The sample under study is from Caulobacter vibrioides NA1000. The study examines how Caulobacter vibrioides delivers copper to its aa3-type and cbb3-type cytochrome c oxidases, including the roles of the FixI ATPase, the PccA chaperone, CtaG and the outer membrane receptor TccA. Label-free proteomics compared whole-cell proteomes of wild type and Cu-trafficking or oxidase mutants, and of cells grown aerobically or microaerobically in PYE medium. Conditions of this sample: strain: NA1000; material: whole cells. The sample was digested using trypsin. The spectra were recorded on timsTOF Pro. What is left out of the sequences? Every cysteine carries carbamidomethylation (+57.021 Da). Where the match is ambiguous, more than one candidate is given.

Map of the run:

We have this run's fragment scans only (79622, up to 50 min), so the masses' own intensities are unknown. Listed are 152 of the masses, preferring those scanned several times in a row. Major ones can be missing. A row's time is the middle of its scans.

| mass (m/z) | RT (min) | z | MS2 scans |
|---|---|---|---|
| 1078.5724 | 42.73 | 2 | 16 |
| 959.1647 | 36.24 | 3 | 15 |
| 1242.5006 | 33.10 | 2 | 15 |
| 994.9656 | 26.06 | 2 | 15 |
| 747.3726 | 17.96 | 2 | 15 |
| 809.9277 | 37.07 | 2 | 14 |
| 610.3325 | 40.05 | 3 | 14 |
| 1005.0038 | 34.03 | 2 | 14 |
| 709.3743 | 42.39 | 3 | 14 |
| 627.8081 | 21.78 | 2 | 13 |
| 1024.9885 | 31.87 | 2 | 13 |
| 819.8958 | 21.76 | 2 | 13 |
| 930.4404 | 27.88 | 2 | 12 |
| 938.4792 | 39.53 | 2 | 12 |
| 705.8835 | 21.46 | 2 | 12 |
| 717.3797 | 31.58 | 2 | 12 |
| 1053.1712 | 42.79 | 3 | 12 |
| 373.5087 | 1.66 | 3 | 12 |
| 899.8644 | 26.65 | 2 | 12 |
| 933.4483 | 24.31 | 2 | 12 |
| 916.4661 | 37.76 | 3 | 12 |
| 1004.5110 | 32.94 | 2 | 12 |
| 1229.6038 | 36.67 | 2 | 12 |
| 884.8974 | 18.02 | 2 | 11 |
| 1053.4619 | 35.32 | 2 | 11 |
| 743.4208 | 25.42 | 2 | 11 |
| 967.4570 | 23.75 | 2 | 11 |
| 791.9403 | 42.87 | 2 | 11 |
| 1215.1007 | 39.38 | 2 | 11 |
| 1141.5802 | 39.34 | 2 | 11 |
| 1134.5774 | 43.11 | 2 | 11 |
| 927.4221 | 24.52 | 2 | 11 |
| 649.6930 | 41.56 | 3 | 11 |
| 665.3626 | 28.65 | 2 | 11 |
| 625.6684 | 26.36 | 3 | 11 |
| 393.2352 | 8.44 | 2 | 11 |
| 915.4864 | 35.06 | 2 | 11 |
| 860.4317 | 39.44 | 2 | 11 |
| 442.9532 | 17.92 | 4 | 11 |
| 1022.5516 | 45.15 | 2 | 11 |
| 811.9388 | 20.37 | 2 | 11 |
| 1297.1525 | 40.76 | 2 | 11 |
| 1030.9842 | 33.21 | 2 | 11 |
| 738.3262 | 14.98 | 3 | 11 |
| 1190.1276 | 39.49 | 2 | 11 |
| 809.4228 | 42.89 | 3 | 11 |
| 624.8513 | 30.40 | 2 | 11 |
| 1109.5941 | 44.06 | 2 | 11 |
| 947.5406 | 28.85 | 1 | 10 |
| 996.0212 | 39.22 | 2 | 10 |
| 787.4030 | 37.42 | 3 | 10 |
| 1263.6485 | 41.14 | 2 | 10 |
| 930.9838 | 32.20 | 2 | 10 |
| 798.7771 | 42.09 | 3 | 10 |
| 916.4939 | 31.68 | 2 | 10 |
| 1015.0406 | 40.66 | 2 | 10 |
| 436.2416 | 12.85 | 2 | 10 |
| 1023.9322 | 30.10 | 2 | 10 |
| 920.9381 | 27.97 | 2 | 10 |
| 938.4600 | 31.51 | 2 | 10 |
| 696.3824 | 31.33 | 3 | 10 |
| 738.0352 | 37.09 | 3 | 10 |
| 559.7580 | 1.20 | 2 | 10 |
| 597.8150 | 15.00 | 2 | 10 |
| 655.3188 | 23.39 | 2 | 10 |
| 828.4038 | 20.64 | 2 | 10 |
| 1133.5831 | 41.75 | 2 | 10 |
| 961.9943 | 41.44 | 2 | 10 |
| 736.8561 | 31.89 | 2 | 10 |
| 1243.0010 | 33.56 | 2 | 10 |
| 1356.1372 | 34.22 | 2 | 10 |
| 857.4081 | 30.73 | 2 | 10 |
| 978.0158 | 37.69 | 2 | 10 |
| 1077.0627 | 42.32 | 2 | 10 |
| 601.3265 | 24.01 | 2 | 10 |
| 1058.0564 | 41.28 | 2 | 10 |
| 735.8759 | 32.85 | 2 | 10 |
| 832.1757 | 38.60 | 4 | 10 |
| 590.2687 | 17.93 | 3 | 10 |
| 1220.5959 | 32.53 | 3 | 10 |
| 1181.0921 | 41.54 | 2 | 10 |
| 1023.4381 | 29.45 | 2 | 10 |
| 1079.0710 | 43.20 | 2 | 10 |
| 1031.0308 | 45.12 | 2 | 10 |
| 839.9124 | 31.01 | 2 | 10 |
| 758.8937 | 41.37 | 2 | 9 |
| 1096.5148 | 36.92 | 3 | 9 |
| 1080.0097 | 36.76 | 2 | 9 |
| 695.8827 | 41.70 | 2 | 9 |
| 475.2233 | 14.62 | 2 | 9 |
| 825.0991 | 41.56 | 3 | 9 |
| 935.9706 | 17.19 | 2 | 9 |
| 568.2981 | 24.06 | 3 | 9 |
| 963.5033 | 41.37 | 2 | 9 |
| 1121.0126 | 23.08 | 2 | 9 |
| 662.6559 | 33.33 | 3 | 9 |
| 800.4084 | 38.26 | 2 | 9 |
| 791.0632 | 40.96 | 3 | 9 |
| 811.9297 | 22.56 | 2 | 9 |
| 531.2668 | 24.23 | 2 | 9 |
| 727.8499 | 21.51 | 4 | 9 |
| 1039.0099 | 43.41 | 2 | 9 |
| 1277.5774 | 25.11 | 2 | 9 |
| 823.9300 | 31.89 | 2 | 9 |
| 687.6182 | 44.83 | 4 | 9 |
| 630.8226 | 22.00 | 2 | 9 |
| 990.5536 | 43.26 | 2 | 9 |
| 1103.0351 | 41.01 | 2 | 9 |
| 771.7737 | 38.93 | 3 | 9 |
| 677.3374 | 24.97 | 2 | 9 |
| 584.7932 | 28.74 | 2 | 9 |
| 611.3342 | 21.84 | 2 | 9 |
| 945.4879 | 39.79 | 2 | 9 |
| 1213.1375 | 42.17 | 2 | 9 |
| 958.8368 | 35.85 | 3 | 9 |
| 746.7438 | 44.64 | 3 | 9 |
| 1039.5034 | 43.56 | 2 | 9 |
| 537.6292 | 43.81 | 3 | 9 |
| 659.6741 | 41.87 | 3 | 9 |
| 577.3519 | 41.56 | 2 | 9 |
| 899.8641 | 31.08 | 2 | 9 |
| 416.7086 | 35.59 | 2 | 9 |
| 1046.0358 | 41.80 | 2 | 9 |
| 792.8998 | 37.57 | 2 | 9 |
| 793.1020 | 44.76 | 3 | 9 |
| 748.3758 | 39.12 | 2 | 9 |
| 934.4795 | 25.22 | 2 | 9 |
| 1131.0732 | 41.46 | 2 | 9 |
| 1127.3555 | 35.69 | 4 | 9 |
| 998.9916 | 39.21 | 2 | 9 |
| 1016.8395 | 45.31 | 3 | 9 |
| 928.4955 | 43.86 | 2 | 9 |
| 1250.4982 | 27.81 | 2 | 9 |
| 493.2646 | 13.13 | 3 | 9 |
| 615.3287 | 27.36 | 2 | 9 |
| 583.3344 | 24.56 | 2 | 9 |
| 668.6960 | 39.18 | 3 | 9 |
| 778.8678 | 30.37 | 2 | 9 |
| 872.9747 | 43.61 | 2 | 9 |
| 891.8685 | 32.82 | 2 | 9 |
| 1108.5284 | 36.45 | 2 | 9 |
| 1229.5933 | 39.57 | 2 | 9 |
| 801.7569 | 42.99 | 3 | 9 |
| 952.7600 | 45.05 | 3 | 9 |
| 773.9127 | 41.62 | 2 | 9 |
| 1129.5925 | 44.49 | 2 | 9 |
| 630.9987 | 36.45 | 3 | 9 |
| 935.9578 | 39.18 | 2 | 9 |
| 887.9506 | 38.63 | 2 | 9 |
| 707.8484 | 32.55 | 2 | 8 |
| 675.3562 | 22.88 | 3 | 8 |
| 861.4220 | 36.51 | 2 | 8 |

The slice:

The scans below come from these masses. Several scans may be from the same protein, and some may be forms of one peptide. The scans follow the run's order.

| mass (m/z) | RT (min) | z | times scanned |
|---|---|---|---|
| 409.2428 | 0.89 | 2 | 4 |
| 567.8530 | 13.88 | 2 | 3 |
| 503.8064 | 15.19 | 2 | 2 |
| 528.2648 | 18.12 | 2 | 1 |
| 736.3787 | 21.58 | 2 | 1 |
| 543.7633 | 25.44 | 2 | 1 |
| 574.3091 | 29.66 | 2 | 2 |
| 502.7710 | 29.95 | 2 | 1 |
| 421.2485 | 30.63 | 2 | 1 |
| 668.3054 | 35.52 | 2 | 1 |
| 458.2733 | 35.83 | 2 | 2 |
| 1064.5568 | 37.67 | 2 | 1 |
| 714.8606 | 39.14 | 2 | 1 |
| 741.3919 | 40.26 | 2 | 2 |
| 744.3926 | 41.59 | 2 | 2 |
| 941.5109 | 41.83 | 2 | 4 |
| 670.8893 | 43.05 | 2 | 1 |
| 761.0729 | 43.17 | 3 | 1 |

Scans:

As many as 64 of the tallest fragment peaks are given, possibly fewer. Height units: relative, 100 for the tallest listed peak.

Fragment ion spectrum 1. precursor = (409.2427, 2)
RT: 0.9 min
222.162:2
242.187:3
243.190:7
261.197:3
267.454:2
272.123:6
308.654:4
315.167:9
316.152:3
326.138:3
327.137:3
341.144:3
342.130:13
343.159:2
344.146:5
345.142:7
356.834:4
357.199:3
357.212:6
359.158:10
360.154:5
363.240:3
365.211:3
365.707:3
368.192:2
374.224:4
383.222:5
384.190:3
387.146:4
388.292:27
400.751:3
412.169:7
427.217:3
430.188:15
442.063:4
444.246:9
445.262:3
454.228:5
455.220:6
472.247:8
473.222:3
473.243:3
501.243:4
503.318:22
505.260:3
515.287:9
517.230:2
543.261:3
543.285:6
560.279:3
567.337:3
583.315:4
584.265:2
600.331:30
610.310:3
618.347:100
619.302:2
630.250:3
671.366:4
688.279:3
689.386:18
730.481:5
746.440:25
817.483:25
Matched peaks: 388.29 is y3 | 503.32 is y4 | 618.35 is y5 | 746.44 is y6 | 315.17 is b3 | 430.19 is b4 | 543.29 is b5 | 671.37 is b6 | 600.33 is y5-H2O | 365.21 is y6-NH3++ | 817.48 is p | 242.19 is int LK | 344.15 is int DDL | 357.21 is int DLK | 359.16 is int KDD
Top candidate: AKDDLKK
Confidence in the match: very strong, 99%
From: Conserved hypothetical cytosolic protein (CCNA_03401, A0A0H3CET9)

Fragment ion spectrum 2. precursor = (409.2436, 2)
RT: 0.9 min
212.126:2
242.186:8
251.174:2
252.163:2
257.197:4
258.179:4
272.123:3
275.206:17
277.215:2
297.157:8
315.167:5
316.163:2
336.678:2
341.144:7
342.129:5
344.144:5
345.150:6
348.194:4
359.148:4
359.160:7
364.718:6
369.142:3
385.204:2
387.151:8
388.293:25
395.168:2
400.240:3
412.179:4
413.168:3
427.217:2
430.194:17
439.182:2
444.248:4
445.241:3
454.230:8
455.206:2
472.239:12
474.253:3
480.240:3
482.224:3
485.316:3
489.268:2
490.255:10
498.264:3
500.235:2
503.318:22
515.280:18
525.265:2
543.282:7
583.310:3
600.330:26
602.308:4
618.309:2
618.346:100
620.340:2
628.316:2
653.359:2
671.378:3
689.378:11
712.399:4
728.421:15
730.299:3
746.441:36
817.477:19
The same precursor as scan 1 and at about the same time. Recurring here: scan 1's b3, b4, b5, b6, y3, y4, y5 and y6.
Matched peaks: 275.21 is y2 | 388.29 is y3 | 503.32 is y4 | 252.16 is y4++ | 618.35 is y5 | 746.44 is y6 | 315.17 is b3 | 430.19 is b4 | 543.28 is b5 | 671.38 is b6 | 257.20 is y2-H2O | 258.18 is y2-NH3 | 485.32 is y4-H2O | 600.33 is y5-H2O | 728.42 is y6-H2O | 364.72 is y6-H2O++ | 297.16 is b3-H2O | 412.18 is b4-H2O | 413.17 is b4-NH3 | 525.27 is b5-H2O | 653.36 is b6-H2O | 515.28 is a5 | 400.24 is p-H2O++ | 817.48 is p | 242.19 is int LK | 344.14 is int DDL | 472.24 is int KDDL
Top candidate: AKDDLKK
Confidence in the match: very strong, 99%
From: Conserved hypothetical cytosolic protein (CCNA_03401, A0A0H3CET9)

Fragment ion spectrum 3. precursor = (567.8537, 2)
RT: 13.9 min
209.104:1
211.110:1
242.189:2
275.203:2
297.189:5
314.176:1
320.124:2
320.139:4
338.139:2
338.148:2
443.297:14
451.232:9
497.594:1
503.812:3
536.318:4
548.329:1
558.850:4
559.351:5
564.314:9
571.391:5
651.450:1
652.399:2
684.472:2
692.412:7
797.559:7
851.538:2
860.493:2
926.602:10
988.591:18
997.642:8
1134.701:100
Matched peaks: 275.20 is y2 | 443.30 is y4 | 571.39 is y5 | 684.47 is y6 | 797.56 is y7 | 926.60 is y8 | 997.64 is y9 | 209.10 is b2 | 338.15 is b3 | 451.23 is b4 | 564.31 is b5 | 692.41 is b6 | 860.49 is b8 | 988.59 is b9 | 320.14 is b3-H2O | 536.32 is a5 | 558.85 is p-H2O++ | 1134.70 is p | 297.19 is int KPA | 559.35 is p-H2O++ isotope
Top candidate: HAELLKPAKK
Confidence in the match: very strong, 99%
From: Conserved hypothetical cytosolic protein (CCNA_03401, A0A0H3CET9)

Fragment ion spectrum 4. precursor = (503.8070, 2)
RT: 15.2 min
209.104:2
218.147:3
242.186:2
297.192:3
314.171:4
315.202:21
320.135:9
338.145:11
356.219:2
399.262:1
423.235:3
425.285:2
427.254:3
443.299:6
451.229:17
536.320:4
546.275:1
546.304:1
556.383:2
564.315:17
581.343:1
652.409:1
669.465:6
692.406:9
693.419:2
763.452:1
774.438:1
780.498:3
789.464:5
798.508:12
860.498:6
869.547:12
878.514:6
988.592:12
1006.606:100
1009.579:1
Compared with scan 3, the neutral mass is about 128.09 Da lighter. Recurring here: scan 3's b2, b3, b4, b5, b6 and b8. Shifted by that mass: scan 3's y4 to 315.20 (y3 here), y5 to 443.30 (y4 here), y6 to 556.38 (y5 here), y7 to 669.47 (y6 here), y8 to 798.51 (y7 here).
Matched peaks: 218.15 is y2 | 315.20 is y3 | 443.30 is y4 | 556.38 is y5 | 669.47 is y6 | 798.51 is y7 | 869.55 is y8 | 209.10 is b2 | 338.15 is b3 | 451.23 is b4 | 564.32 is b5 | 692.41 is b6 | 789.46 is b7 | 860.50 is b8 | 297.19 is y3-H2O | 425.29 is y4-H2O | 780.50 is y7-H2O | 320.14 is b3-H2O | 546.30 is b5-H2O | 423.24 is a4 | 536.32 is a5 | 1006.61 is p | 242.19 is int LK | 314.17 is int AEL | 356.22 is int ELL | 427.25 is int AELL
Top candidate: HAELLKPAK
Confidence in the match: very strong, 99%
From: Conserved hypothetical cytosolic protein (CCNA_03401, A0A0H3CET9)

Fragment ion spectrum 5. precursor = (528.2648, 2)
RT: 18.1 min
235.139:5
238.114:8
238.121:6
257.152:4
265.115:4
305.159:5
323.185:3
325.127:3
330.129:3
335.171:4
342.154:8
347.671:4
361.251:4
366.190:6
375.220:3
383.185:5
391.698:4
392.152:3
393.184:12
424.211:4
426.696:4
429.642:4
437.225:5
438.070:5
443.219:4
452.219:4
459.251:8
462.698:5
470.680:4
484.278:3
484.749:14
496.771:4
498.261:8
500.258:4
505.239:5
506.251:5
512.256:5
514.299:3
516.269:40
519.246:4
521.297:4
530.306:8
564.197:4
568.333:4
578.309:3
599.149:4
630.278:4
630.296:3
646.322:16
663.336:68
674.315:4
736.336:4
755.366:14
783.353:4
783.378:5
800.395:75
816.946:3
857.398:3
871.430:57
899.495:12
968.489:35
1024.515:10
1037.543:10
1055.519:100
Matched peaks: 459.25 is y3 | 516.27 is y4 | 663.34 is y5 | 800.40 is y6 | 871.43 is y7 | 968.49 is y8 | 484.75 is y8++ | 393.18 is b4 | 305.16 is y2-NH3 | 498.26 is y4-H2O | 646.32 is y5-NH3 | 783.38 is y6-NH3 | 238.12 is b3-H2O | 1055.52 is p | 342.15 is int HFG
Top candidate: SPAHFGHFR
Confidence in the match: very strong, 99%
From: Haloacid dehalogenase superfamily, subfamily IA (CCNA_03429, A0A0H3CEW8)

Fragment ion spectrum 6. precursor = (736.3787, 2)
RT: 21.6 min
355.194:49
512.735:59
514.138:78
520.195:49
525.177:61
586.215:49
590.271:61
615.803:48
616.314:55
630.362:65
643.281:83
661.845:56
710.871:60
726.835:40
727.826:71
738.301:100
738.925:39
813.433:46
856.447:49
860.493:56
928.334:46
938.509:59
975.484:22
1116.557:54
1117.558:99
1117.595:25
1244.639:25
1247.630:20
Matched peaks: 630.36 is y5 | 856.45 is y7 | 1244.64 is y10 | 616.31 is b5
Top candidate: NLQPYPEPEKTR
Confidence in the match: strong, 90%
From: GT1-family glycosyltransferase (CCNA_03455, A0A0H3CEZ7)

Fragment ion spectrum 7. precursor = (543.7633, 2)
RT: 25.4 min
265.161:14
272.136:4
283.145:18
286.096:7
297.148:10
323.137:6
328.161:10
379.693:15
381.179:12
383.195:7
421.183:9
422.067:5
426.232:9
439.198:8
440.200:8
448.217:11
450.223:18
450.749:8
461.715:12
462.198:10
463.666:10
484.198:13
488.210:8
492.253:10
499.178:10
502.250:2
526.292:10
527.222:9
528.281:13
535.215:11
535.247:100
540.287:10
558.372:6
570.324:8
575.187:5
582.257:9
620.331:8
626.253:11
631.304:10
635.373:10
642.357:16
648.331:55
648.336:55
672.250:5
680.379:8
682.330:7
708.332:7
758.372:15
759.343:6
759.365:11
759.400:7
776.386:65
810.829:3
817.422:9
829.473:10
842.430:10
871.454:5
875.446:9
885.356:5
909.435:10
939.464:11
Matched peaks: 448.22 is y4 | 535.25 is y5 | 648.33 is y6 | 776.39 is y7 | 939.46 is y8 | 439.20 is b3 | 631.30 is y6-NH3 | 758.37 is y7-H2O | 759.37 is y7-NH3 | 379.69 is y7-H2O++ | 461.72 is y8-NH3++ | 421.18 is b3-H2O | 708.33 is b6-H2O | 283.15 is a2
Top candidate: FYQLSSEGR
Confidence in the match: very strong, 99%
From: PadR-family transcriptional regulator (CCNA_03064, A0A0H3CBB0)

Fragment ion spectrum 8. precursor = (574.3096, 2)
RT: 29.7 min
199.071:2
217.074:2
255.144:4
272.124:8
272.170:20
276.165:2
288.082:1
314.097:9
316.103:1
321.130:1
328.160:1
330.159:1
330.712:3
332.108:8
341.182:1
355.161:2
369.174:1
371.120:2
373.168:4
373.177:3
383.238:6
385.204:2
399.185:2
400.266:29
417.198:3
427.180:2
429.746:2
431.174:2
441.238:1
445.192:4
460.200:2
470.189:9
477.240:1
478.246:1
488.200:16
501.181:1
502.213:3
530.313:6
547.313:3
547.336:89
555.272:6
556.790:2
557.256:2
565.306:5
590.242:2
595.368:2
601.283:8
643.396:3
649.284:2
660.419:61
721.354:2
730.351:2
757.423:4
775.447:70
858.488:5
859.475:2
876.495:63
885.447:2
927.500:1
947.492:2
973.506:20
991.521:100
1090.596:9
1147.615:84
Matched peaks: 272.17 is y2 | 400.27 is y3 | 547.34 is y4 | 660.42 is y5 | 330.71 is y5++ | 775.45 is y6 | 876.50 is y7 | 991.52 is y8 | 1090.60 is y9 | 272.12 is b3 | 373.17 is b4 | 488.20 is b5 | 601.28 is b6 | 973.51 is b9 | 255.14 is y2-NH3 | 383.24 is y3-NH3 | 530.31 is y4-NH3 | 643.40 is y5-NH3 | 858.49 is y7-H2O | 859.48 is y7-NH3 | 429.75 is y7-H2O++ | 355.16 is b4-H2O | 470.19 is b5-H2O | 730.35 is b7-H2O | 478.25 is b9-H2O++ | 565.31 is p-H2O++ | 1147.62 is p | 314.10 is int DTD-H2O | 332.11 is int DTD | 431.17 is int VDTD | 445.19 is int DTDI
Top candidate: GVDTDIFKPR
Confidence in the match: very strong, 99%
From: GT1-family glycosyltransferase (CCNA_03455, A0A0H3CEZ7)

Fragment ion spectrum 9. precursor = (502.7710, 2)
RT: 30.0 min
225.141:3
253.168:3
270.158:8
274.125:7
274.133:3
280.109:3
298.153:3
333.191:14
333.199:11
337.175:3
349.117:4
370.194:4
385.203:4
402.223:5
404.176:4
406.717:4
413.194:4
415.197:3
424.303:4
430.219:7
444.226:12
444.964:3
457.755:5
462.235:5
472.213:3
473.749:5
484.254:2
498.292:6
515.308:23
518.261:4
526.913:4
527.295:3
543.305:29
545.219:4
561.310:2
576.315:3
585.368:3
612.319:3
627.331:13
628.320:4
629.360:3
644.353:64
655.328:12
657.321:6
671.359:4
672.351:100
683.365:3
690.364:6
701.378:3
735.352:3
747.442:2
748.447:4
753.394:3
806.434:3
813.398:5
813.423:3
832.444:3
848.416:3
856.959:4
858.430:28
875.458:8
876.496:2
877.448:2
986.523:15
Matched peaks: 333.19 is y2 | 462.24 is y3 | 735.35 is y5 | 430.22 is b3 | 543.31 is b4 | 672.35 is b5 | 858.43 is b6 | 444.23 is y3-H2O | 253.17 is b2-NH3 | 413.19 is b3-NH3 | 655.33 is b5-NH3 | 402.22 is a3 | 515.31 is a4 | 644.35 is a5
Top candidate: RICLEWK
Confidence in the match: very strong, 99%
From: GT1-family glycosyltransferase (CCNA_03455, A0A0H3CEZ7)

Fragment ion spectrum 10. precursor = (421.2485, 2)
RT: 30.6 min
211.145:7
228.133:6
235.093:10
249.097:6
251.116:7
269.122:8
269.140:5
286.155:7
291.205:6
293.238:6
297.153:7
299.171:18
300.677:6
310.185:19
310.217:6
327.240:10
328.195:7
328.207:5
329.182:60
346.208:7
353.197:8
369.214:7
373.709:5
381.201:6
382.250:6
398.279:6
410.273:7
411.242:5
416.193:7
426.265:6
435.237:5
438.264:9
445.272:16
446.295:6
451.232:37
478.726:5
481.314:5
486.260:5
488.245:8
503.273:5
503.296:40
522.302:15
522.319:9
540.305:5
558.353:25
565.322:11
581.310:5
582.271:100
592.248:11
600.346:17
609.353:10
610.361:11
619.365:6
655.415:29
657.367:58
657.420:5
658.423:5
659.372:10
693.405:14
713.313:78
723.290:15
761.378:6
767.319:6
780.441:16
Matched peaks: 346.21 is y3 | 445.27 is y4 | 558.35 is y5 | 655.42 is y6 | 328.21 is y6++ | 328.20 is y3-H2O | 329.18 is y3-NH3
Top candidate: WPIVQAK
Confidence in the match: very strong, 98%
From: Haloacid dehalogenase superfamily, subfamily IA (CCNA_03429, A0A0H3CEW8)

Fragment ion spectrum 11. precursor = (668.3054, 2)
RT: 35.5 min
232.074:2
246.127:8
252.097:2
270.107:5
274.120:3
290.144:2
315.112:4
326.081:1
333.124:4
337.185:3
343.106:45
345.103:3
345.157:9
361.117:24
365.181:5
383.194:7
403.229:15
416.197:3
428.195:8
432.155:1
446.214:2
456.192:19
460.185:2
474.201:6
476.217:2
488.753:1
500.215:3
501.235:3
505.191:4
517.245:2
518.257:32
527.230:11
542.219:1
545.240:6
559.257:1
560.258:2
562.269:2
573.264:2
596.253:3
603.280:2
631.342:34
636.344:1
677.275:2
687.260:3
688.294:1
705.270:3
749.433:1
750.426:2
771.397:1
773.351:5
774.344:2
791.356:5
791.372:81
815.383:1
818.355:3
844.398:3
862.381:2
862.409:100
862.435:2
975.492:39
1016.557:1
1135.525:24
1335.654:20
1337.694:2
Matched peaks: 290.14 is y2 | 403.23 is y3 | 518.26 is y4 | 631.34 is y5 | 791.37 is y6 | 862.41 is y7 | 975.49 is y8 | 1135.53 is y9 | 361.12 is b3 | 474.20 is b4 | 545.24 is b5 | 705.27 is b6 | 818.36 is b7 | 501.24 is y4-NH3 | 774.34 is y6-NH3 | 844.40 is y7-H2O | 559.26 is y9-H2O++ | 343.11 is b3-H2O | 456.19 is b4-H2O | 527.23 is b5-H2O | 687.26 is b6-H2O | 333.12 is a3 | 517.25 is a5 | 677.28 is a6 | 232.07 is int AC | 246.13 is int CL-CO | 274.12 is int CL | 345.16 is int ACL | 416.20 is int ACLA | 460.19 is int ACLD | 505.19 is int CLAC
Top candidate: EACLACLDLDR
Confidence in the match: very strong, 99%
From: GT1-family glycosyltransferase (CCNA_03455, A0A0H3CEZ7)

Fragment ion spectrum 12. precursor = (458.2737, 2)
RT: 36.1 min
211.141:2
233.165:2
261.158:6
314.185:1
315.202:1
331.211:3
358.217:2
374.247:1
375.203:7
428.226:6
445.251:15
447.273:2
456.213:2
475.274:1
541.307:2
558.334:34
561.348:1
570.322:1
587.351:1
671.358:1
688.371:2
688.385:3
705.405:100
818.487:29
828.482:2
Matched peaks: 331.21 is y3 | 445.25 is y4 | 558.33 is y5 | 705.41 is y6 | 818.49 is y7 | 211.14 is b2 | 358.22 is b3 | 314.19 is y3-NH3 | 428.23 is y4-NH3 | 541.31 is y5-NH3 | 688.37 is y6-NH3 | 233.17 is int IF-CO | 261.16 is int IF | 375.20 is int FLN
Top candidate: PIFLNVGR
Confidence in the match: very strong, 99%
From: GT1-family glycosyltransferase (CCNA_03455, A0A0H3CEZ7)

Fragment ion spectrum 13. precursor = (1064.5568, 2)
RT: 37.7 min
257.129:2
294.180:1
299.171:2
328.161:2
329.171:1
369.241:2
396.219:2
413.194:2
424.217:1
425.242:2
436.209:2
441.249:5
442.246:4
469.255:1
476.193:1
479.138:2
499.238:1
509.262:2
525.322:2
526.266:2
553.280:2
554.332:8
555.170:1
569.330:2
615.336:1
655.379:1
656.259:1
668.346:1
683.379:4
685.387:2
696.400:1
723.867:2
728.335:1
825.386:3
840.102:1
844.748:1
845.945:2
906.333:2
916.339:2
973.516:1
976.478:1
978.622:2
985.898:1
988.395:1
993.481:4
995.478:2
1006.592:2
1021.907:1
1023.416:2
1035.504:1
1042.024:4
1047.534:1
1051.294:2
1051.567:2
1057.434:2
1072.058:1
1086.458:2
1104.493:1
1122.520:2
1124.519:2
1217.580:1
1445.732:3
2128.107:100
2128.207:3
Matched peaks: 469.26 is y4 | 526.27 is y5 | 728.34 is y7 | 825.39 is y8 | 993.48 is y10 | 1122.52 is y11 | 1445.73 is y14 | 299.17 is b3 | 441.25 is b5 | 554.33 is b6 | 683.38 is b7 | 1006.59 is b10 | 1104.49 is y11-H2O | 1217.58 is y12-H2O | 424.22 is b5-NH3 | 655.38 is a7 | 2128.11 is p
Top candidate: AINAALEPLLEPAPSDGHQKG
Confidence in the match: very strong, 99%
From: PadR-family transcriptional regulator (CCNA_03064, A0A0H3CBB0)

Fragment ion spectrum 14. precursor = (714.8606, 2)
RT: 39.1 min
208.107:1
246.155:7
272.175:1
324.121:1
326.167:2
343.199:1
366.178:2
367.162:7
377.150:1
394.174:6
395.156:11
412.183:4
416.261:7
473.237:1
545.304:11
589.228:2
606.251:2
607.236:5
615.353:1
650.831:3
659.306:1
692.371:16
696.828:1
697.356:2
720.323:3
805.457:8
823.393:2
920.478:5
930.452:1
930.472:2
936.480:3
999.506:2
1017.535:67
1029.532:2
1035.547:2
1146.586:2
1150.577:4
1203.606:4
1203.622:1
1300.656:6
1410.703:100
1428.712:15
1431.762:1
Matched peaks: 246.16 is y2 | 416.26 is y4 | 545.30 is y5 | 692.37 is y6 | 805.46 is y7 | 920.48 is y8 | 1017.54 is y9 | 1146.59 is y10 | 1203.61 is y11 | 1300.66 is y12 | 650.83 is y12++ | 412.18 is b4 | 208.11 is b2-H2O | 394.17 is b4-H2O | 395.16 is b4-NH3 | 606.25 is b6-H2O | 607.24 is b6-NH3 | 720.32 is b7-NH3 | 1428.71 is p | 473.24 is int PDLF | 659.31 is int PDLFEG
Top candidate: QPGEPDLFEGLAR
Confidence in the match: very strong, 99%
From: GT1-family glycosyltransferase (CCNA_03455, A0A0H3CEZ7)

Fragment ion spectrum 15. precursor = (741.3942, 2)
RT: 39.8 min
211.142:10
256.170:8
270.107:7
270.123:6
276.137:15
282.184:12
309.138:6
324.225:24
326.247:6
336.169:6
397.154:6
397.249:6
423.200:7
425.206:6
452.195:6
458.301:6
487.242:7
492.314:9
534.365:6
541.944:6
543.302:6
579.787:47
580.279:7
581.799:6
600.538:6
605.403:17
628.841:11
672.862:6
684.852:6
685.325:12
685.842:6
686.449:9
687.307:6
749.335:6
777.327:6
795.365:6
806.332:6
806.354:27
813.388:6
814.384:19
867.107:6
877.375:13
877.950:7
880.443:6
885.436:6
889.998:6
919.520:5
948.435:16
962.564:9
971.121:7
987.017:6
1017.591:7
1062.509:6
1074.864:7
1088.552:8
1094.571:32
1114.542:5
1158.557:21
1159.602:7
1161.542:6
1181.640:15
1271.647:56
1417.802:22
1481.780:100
Matched peaks: 749.34 is y5 | 806.35 is y6 | 877.38 is y7 | 948.44 is y8 | 1158.56 is y10 | 579.79 is y10++ | 1271.65 is y11 | 684.85 is y12++ | 211.14 is b2 | 324.23 is b3 | 534.37 is b5 | 605.40 is b6 | 813.39 is y7-CH4SO | 1094.57 is y10-CH4SO | 1481.78 is p | 282.18 is int PLA
Top candidate: LPLPLAAGYTYM[+15.9949]R
Confidence in the match: very strong, 99%
From: GT1-family glycosyltransferase (CCNA_03455, A0A0H3CEZ7)

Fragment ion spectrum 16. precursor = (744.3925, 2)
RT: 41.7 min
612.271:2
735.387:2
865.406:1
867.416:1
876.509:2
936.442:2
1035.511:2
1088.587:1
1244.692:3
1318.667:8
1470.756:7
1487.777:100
Matched peaks: 876.51 is y7 | 1088.59 is y9 | 1244.69 is y10 | 612.27 is b5 | 1035.51 is b9-H2O | 735.39 is p-H2O++ | 1487.78 is p
Top candidate: QDRPDAIAWFLR
Confidence in the match: strong, 90%
From: Conserved hypothetical cytosolic protein (CCNA_03401, A0A0H3CET9)

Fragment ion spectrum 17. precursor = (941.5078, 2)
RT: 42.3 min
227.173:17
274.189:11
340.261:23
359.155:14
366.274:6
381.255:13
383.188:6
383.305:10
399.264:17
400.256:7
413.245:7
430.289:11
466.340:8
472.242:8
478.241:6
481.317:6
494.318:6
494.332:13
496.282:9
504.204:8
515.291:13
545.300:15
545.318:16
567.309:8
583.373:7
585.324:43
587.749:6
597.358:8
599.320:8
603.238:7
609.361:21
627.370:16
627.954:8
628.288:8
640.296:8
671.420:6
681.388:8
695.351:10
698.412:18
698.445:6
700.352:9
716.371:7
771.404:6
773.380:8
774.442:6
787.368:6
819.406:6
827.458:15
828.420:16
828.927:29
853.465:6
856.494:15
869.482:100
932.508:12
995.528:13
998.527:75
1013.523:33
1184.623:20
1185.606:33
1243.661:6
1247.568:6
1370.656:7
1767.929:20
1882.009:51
Matched peaks: 274.19 is y2 | 545.30 is y5 | 869.48 is y8 | 998.53 is y9 | 1184.62 is y10 | 1370.66 is y12 | 828.42 is y15++ | 227.17 is b2 | 340.26 is b3 | 627.37 is b6 | 698.41 is b7 | 1013.52 is b9 | 413.25 is y4-NH3 | 819.41 is y15-H2O++ | 494.33 is b5-H2O | 609.36 is b6-H2O | 995.53 is b9-H2O | 932.51 is p-H2O++ | 1882.01 is p | 359.16 is int ATDA | 828.93 is y15++ isotope
Top candidate: ILLATDAWEPQVN[+0.9840]GVVR
Confidence in the match: very strong, 98%
From: GT1-family glycosyltransferase (CCNA_03455, A0A0H3CEZ7)

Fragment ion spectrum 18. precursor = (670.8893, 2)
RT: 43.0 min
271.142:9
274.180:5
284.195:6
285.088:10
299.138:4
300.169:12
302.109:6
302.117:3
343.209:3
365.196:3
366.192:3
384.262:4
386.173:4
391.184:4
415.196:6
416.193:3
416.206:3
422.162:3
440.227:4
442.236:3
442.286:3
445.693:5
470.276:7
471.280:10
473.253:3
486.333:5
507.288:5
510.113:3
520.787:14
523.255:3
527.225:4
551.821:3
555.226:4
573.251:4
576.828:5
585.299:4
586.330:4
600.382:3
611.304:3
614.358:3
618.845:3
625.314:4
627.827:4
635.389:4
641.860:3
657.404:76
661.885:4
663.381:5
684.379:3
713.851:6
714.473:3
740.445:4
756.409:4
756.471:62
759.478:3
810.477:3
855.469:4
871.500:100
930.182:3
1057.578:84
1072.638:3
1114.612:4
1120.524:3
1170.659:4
Matched peaks: 486.33 is y4 | 600.38 is y5 | 657.40 is y6 | 756.47 is y7 | 871.50 is y8 | 1057.58 is y9 | 1170.66 is y10 | 284.20 is b3 | 470.28 is b4 | 585.30 is b5 | 684.38 is b6 | 520.79 is y9-NH3++ | 576.83 is y10-H2O++ | 661.89 is p-H2O++ | 271.14 is int VGN | 300.17 is int LW | 415.20 is int LWD
Top candidate: AVLWDVGNVIVR
Confidence in the match: very strong, 99%
From: Haloacid dehalogenase superfamily, subfamily IA (CCNA_03429, A0A0H3CEW8)

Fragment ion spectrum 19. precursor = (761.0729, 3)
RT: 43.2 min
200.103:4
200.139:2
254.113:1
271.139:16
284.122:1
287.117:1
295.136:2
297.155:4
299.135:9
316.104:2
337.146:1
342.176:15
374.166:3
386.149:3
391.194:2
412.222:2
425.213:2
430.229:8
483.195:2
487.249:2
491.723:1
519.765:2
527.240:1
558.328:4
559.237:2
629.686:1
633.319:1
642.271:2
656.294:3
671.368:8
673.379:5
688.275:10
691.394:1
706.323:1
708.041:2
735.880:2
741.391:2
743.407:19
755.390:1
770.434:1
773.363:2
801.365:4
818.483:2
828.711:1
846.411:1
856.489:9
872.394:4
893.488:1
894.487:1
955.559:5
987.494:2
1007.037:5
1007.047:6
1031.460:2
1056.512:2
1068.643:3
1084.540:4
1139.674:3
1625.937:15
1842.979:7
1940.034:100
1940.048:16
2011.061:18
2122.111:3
Matched peaks: 430.23 is y4 | 558.33 is y5 | 743.41 is y7 | 856.49 is y8 | 955.56 is y9 | 1068.64 is y10 | 1139.67 is y11 | 691.39 is y13++ | 1625.94 is y15 | 893.49 is y16++ | 1842.98 is y17 | 1940.03 is y18 | 2011.06 is y19 | 271.14 is b3 | 342.18 is b4 | 656.29 is b7 | 200.14 is y2-H2O | 412.22 is y4-H2O | 2122.11 is y20-NH3 | 254.11 is b3-NH3 | 755.39 is p-NH3+++ | 200.10 is int AQ | 284.12 is int PDA | 297.16 is int QAP | 386.15 is int APGC | 559.24 is int PGCPF | 688.28 is int PGCPFE
Top candidate: AAQAPGCPFEIALVLANKPDAK
Confidence in the match: very strong, 99%
From: Phosphoribosylglycinamide formyltransferase (purN, A0A0H3C8S7)

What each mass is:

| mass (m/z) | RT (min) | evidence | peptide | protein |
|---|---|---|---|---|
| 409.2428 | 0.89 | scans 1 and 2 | AKDDLKK | Conserved hypothetical cytosolic protein (A0A0H3CET9) |
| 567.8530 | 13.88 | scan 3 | HAELLKPAKK | Conserved hypothetical cytosolic protein (A0A0H3CET9) |
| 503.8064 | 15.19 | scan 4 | HAELLKPAK | Conserved hypothetical cytosolic protein (A0A0H3CET9) |
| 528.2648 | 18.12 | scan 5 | SPAHFGHFR | Haloacid dehalogenase superfamily, subfamily IA (A0A0H3CEW8) |
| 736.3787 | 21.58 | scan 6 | NLQPYPEPEKTR | GT1-family glycosyltransferase (A0A0H3CEZ7) |
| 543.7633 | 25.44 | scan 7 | FYQLSSEGR | PadR-family transcriptional regulator (A0A0H3CBB0) |
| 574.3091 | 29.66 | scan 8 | GVDTDIFKPR | GT1-family glycosyltransferase (A0A0H3CEZ7) |
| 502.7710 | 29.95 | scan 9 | RICLEWK | GT1-family glycosyltransferase (A0A0H3CEZ7) |
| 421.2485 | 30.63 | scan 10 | WPIVQAK | Haloacid dehalogenase superfamily, subfamily IA (A0A0H3CEW8) |
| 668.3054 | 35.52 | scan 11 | EACLACLDLDR | GT1-family glycosyltransferase (A0A0H3CEZ7) |
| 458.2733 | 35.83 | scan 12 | PIFLNVGR | GT1-family glycosyltransferase (A0A0H3CEZ7) |
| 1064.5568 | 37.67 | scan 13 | AINAALEPLLEPAPSDGHQKG | PadR-family transcriptional regulator (A0A0H3CBB0) |
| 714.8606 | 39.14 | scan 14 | QPGEPDLFEGLAR | GT1-family glycosyltransferase (A0A0H3CEZ7) |
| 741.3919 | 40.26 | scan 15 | LPLPLAAGYTYM[+15.9949]R | GT1-family glycosyltransferase (A0A0H3CEZ7) |
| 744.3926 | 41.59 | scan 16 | QDRPDAIAWFLR | Conserved hypothetical cytosolic protein (A0A0H3CET9) |
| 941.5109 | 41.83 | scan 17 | ILLATDAWEPQVN[+0.9840]GVVR | GT1-family glycosyltransferase (A0A0H3CEZ7) |
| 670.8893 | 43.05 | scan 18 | AVLWDVGNVIVR | Haloacid dehalogenase superfamily, subfamily IA (A0A0H3CEW8) |
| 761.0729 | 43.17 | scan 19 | AAQAPGCPFEIALVLANKPDAK | purN |

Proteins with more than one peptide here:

- Scans 1, 2, 3, 4 and 16: 4 peptides of Conserved hypothetical cytosolic protein (CCNA_03401, A0A0H3CET9). These scans cover residues 82-91, 102-113 and 176-182 of its 237 residues.
- Scans 5, 10 and 18: 3 peptides of Haloacid dehalogenase superfamily, subfamily IA (CCNA_03429, A0A0H3CEW8). These scans cover residues 8-19 and 119-134 of its 205 residues.
- Scans 6, 8, 9, 11, 12, 14, 15 and 17: 8 peptides of GT1-family glycosyltransferase (CCNA_03455, A0A0H3CEZ7). These scans cover residues 3-19, 90-96, 115-127, 161-191, 303-313 and 335-346 of its 363 residues.
- Scans 7 and 13: 2 peptides of PadR-family transcriptional regulator (CCNA_03064, A0A0H3CBB0). These scans cover residues 80-88 and 100-120 of its 120 residues.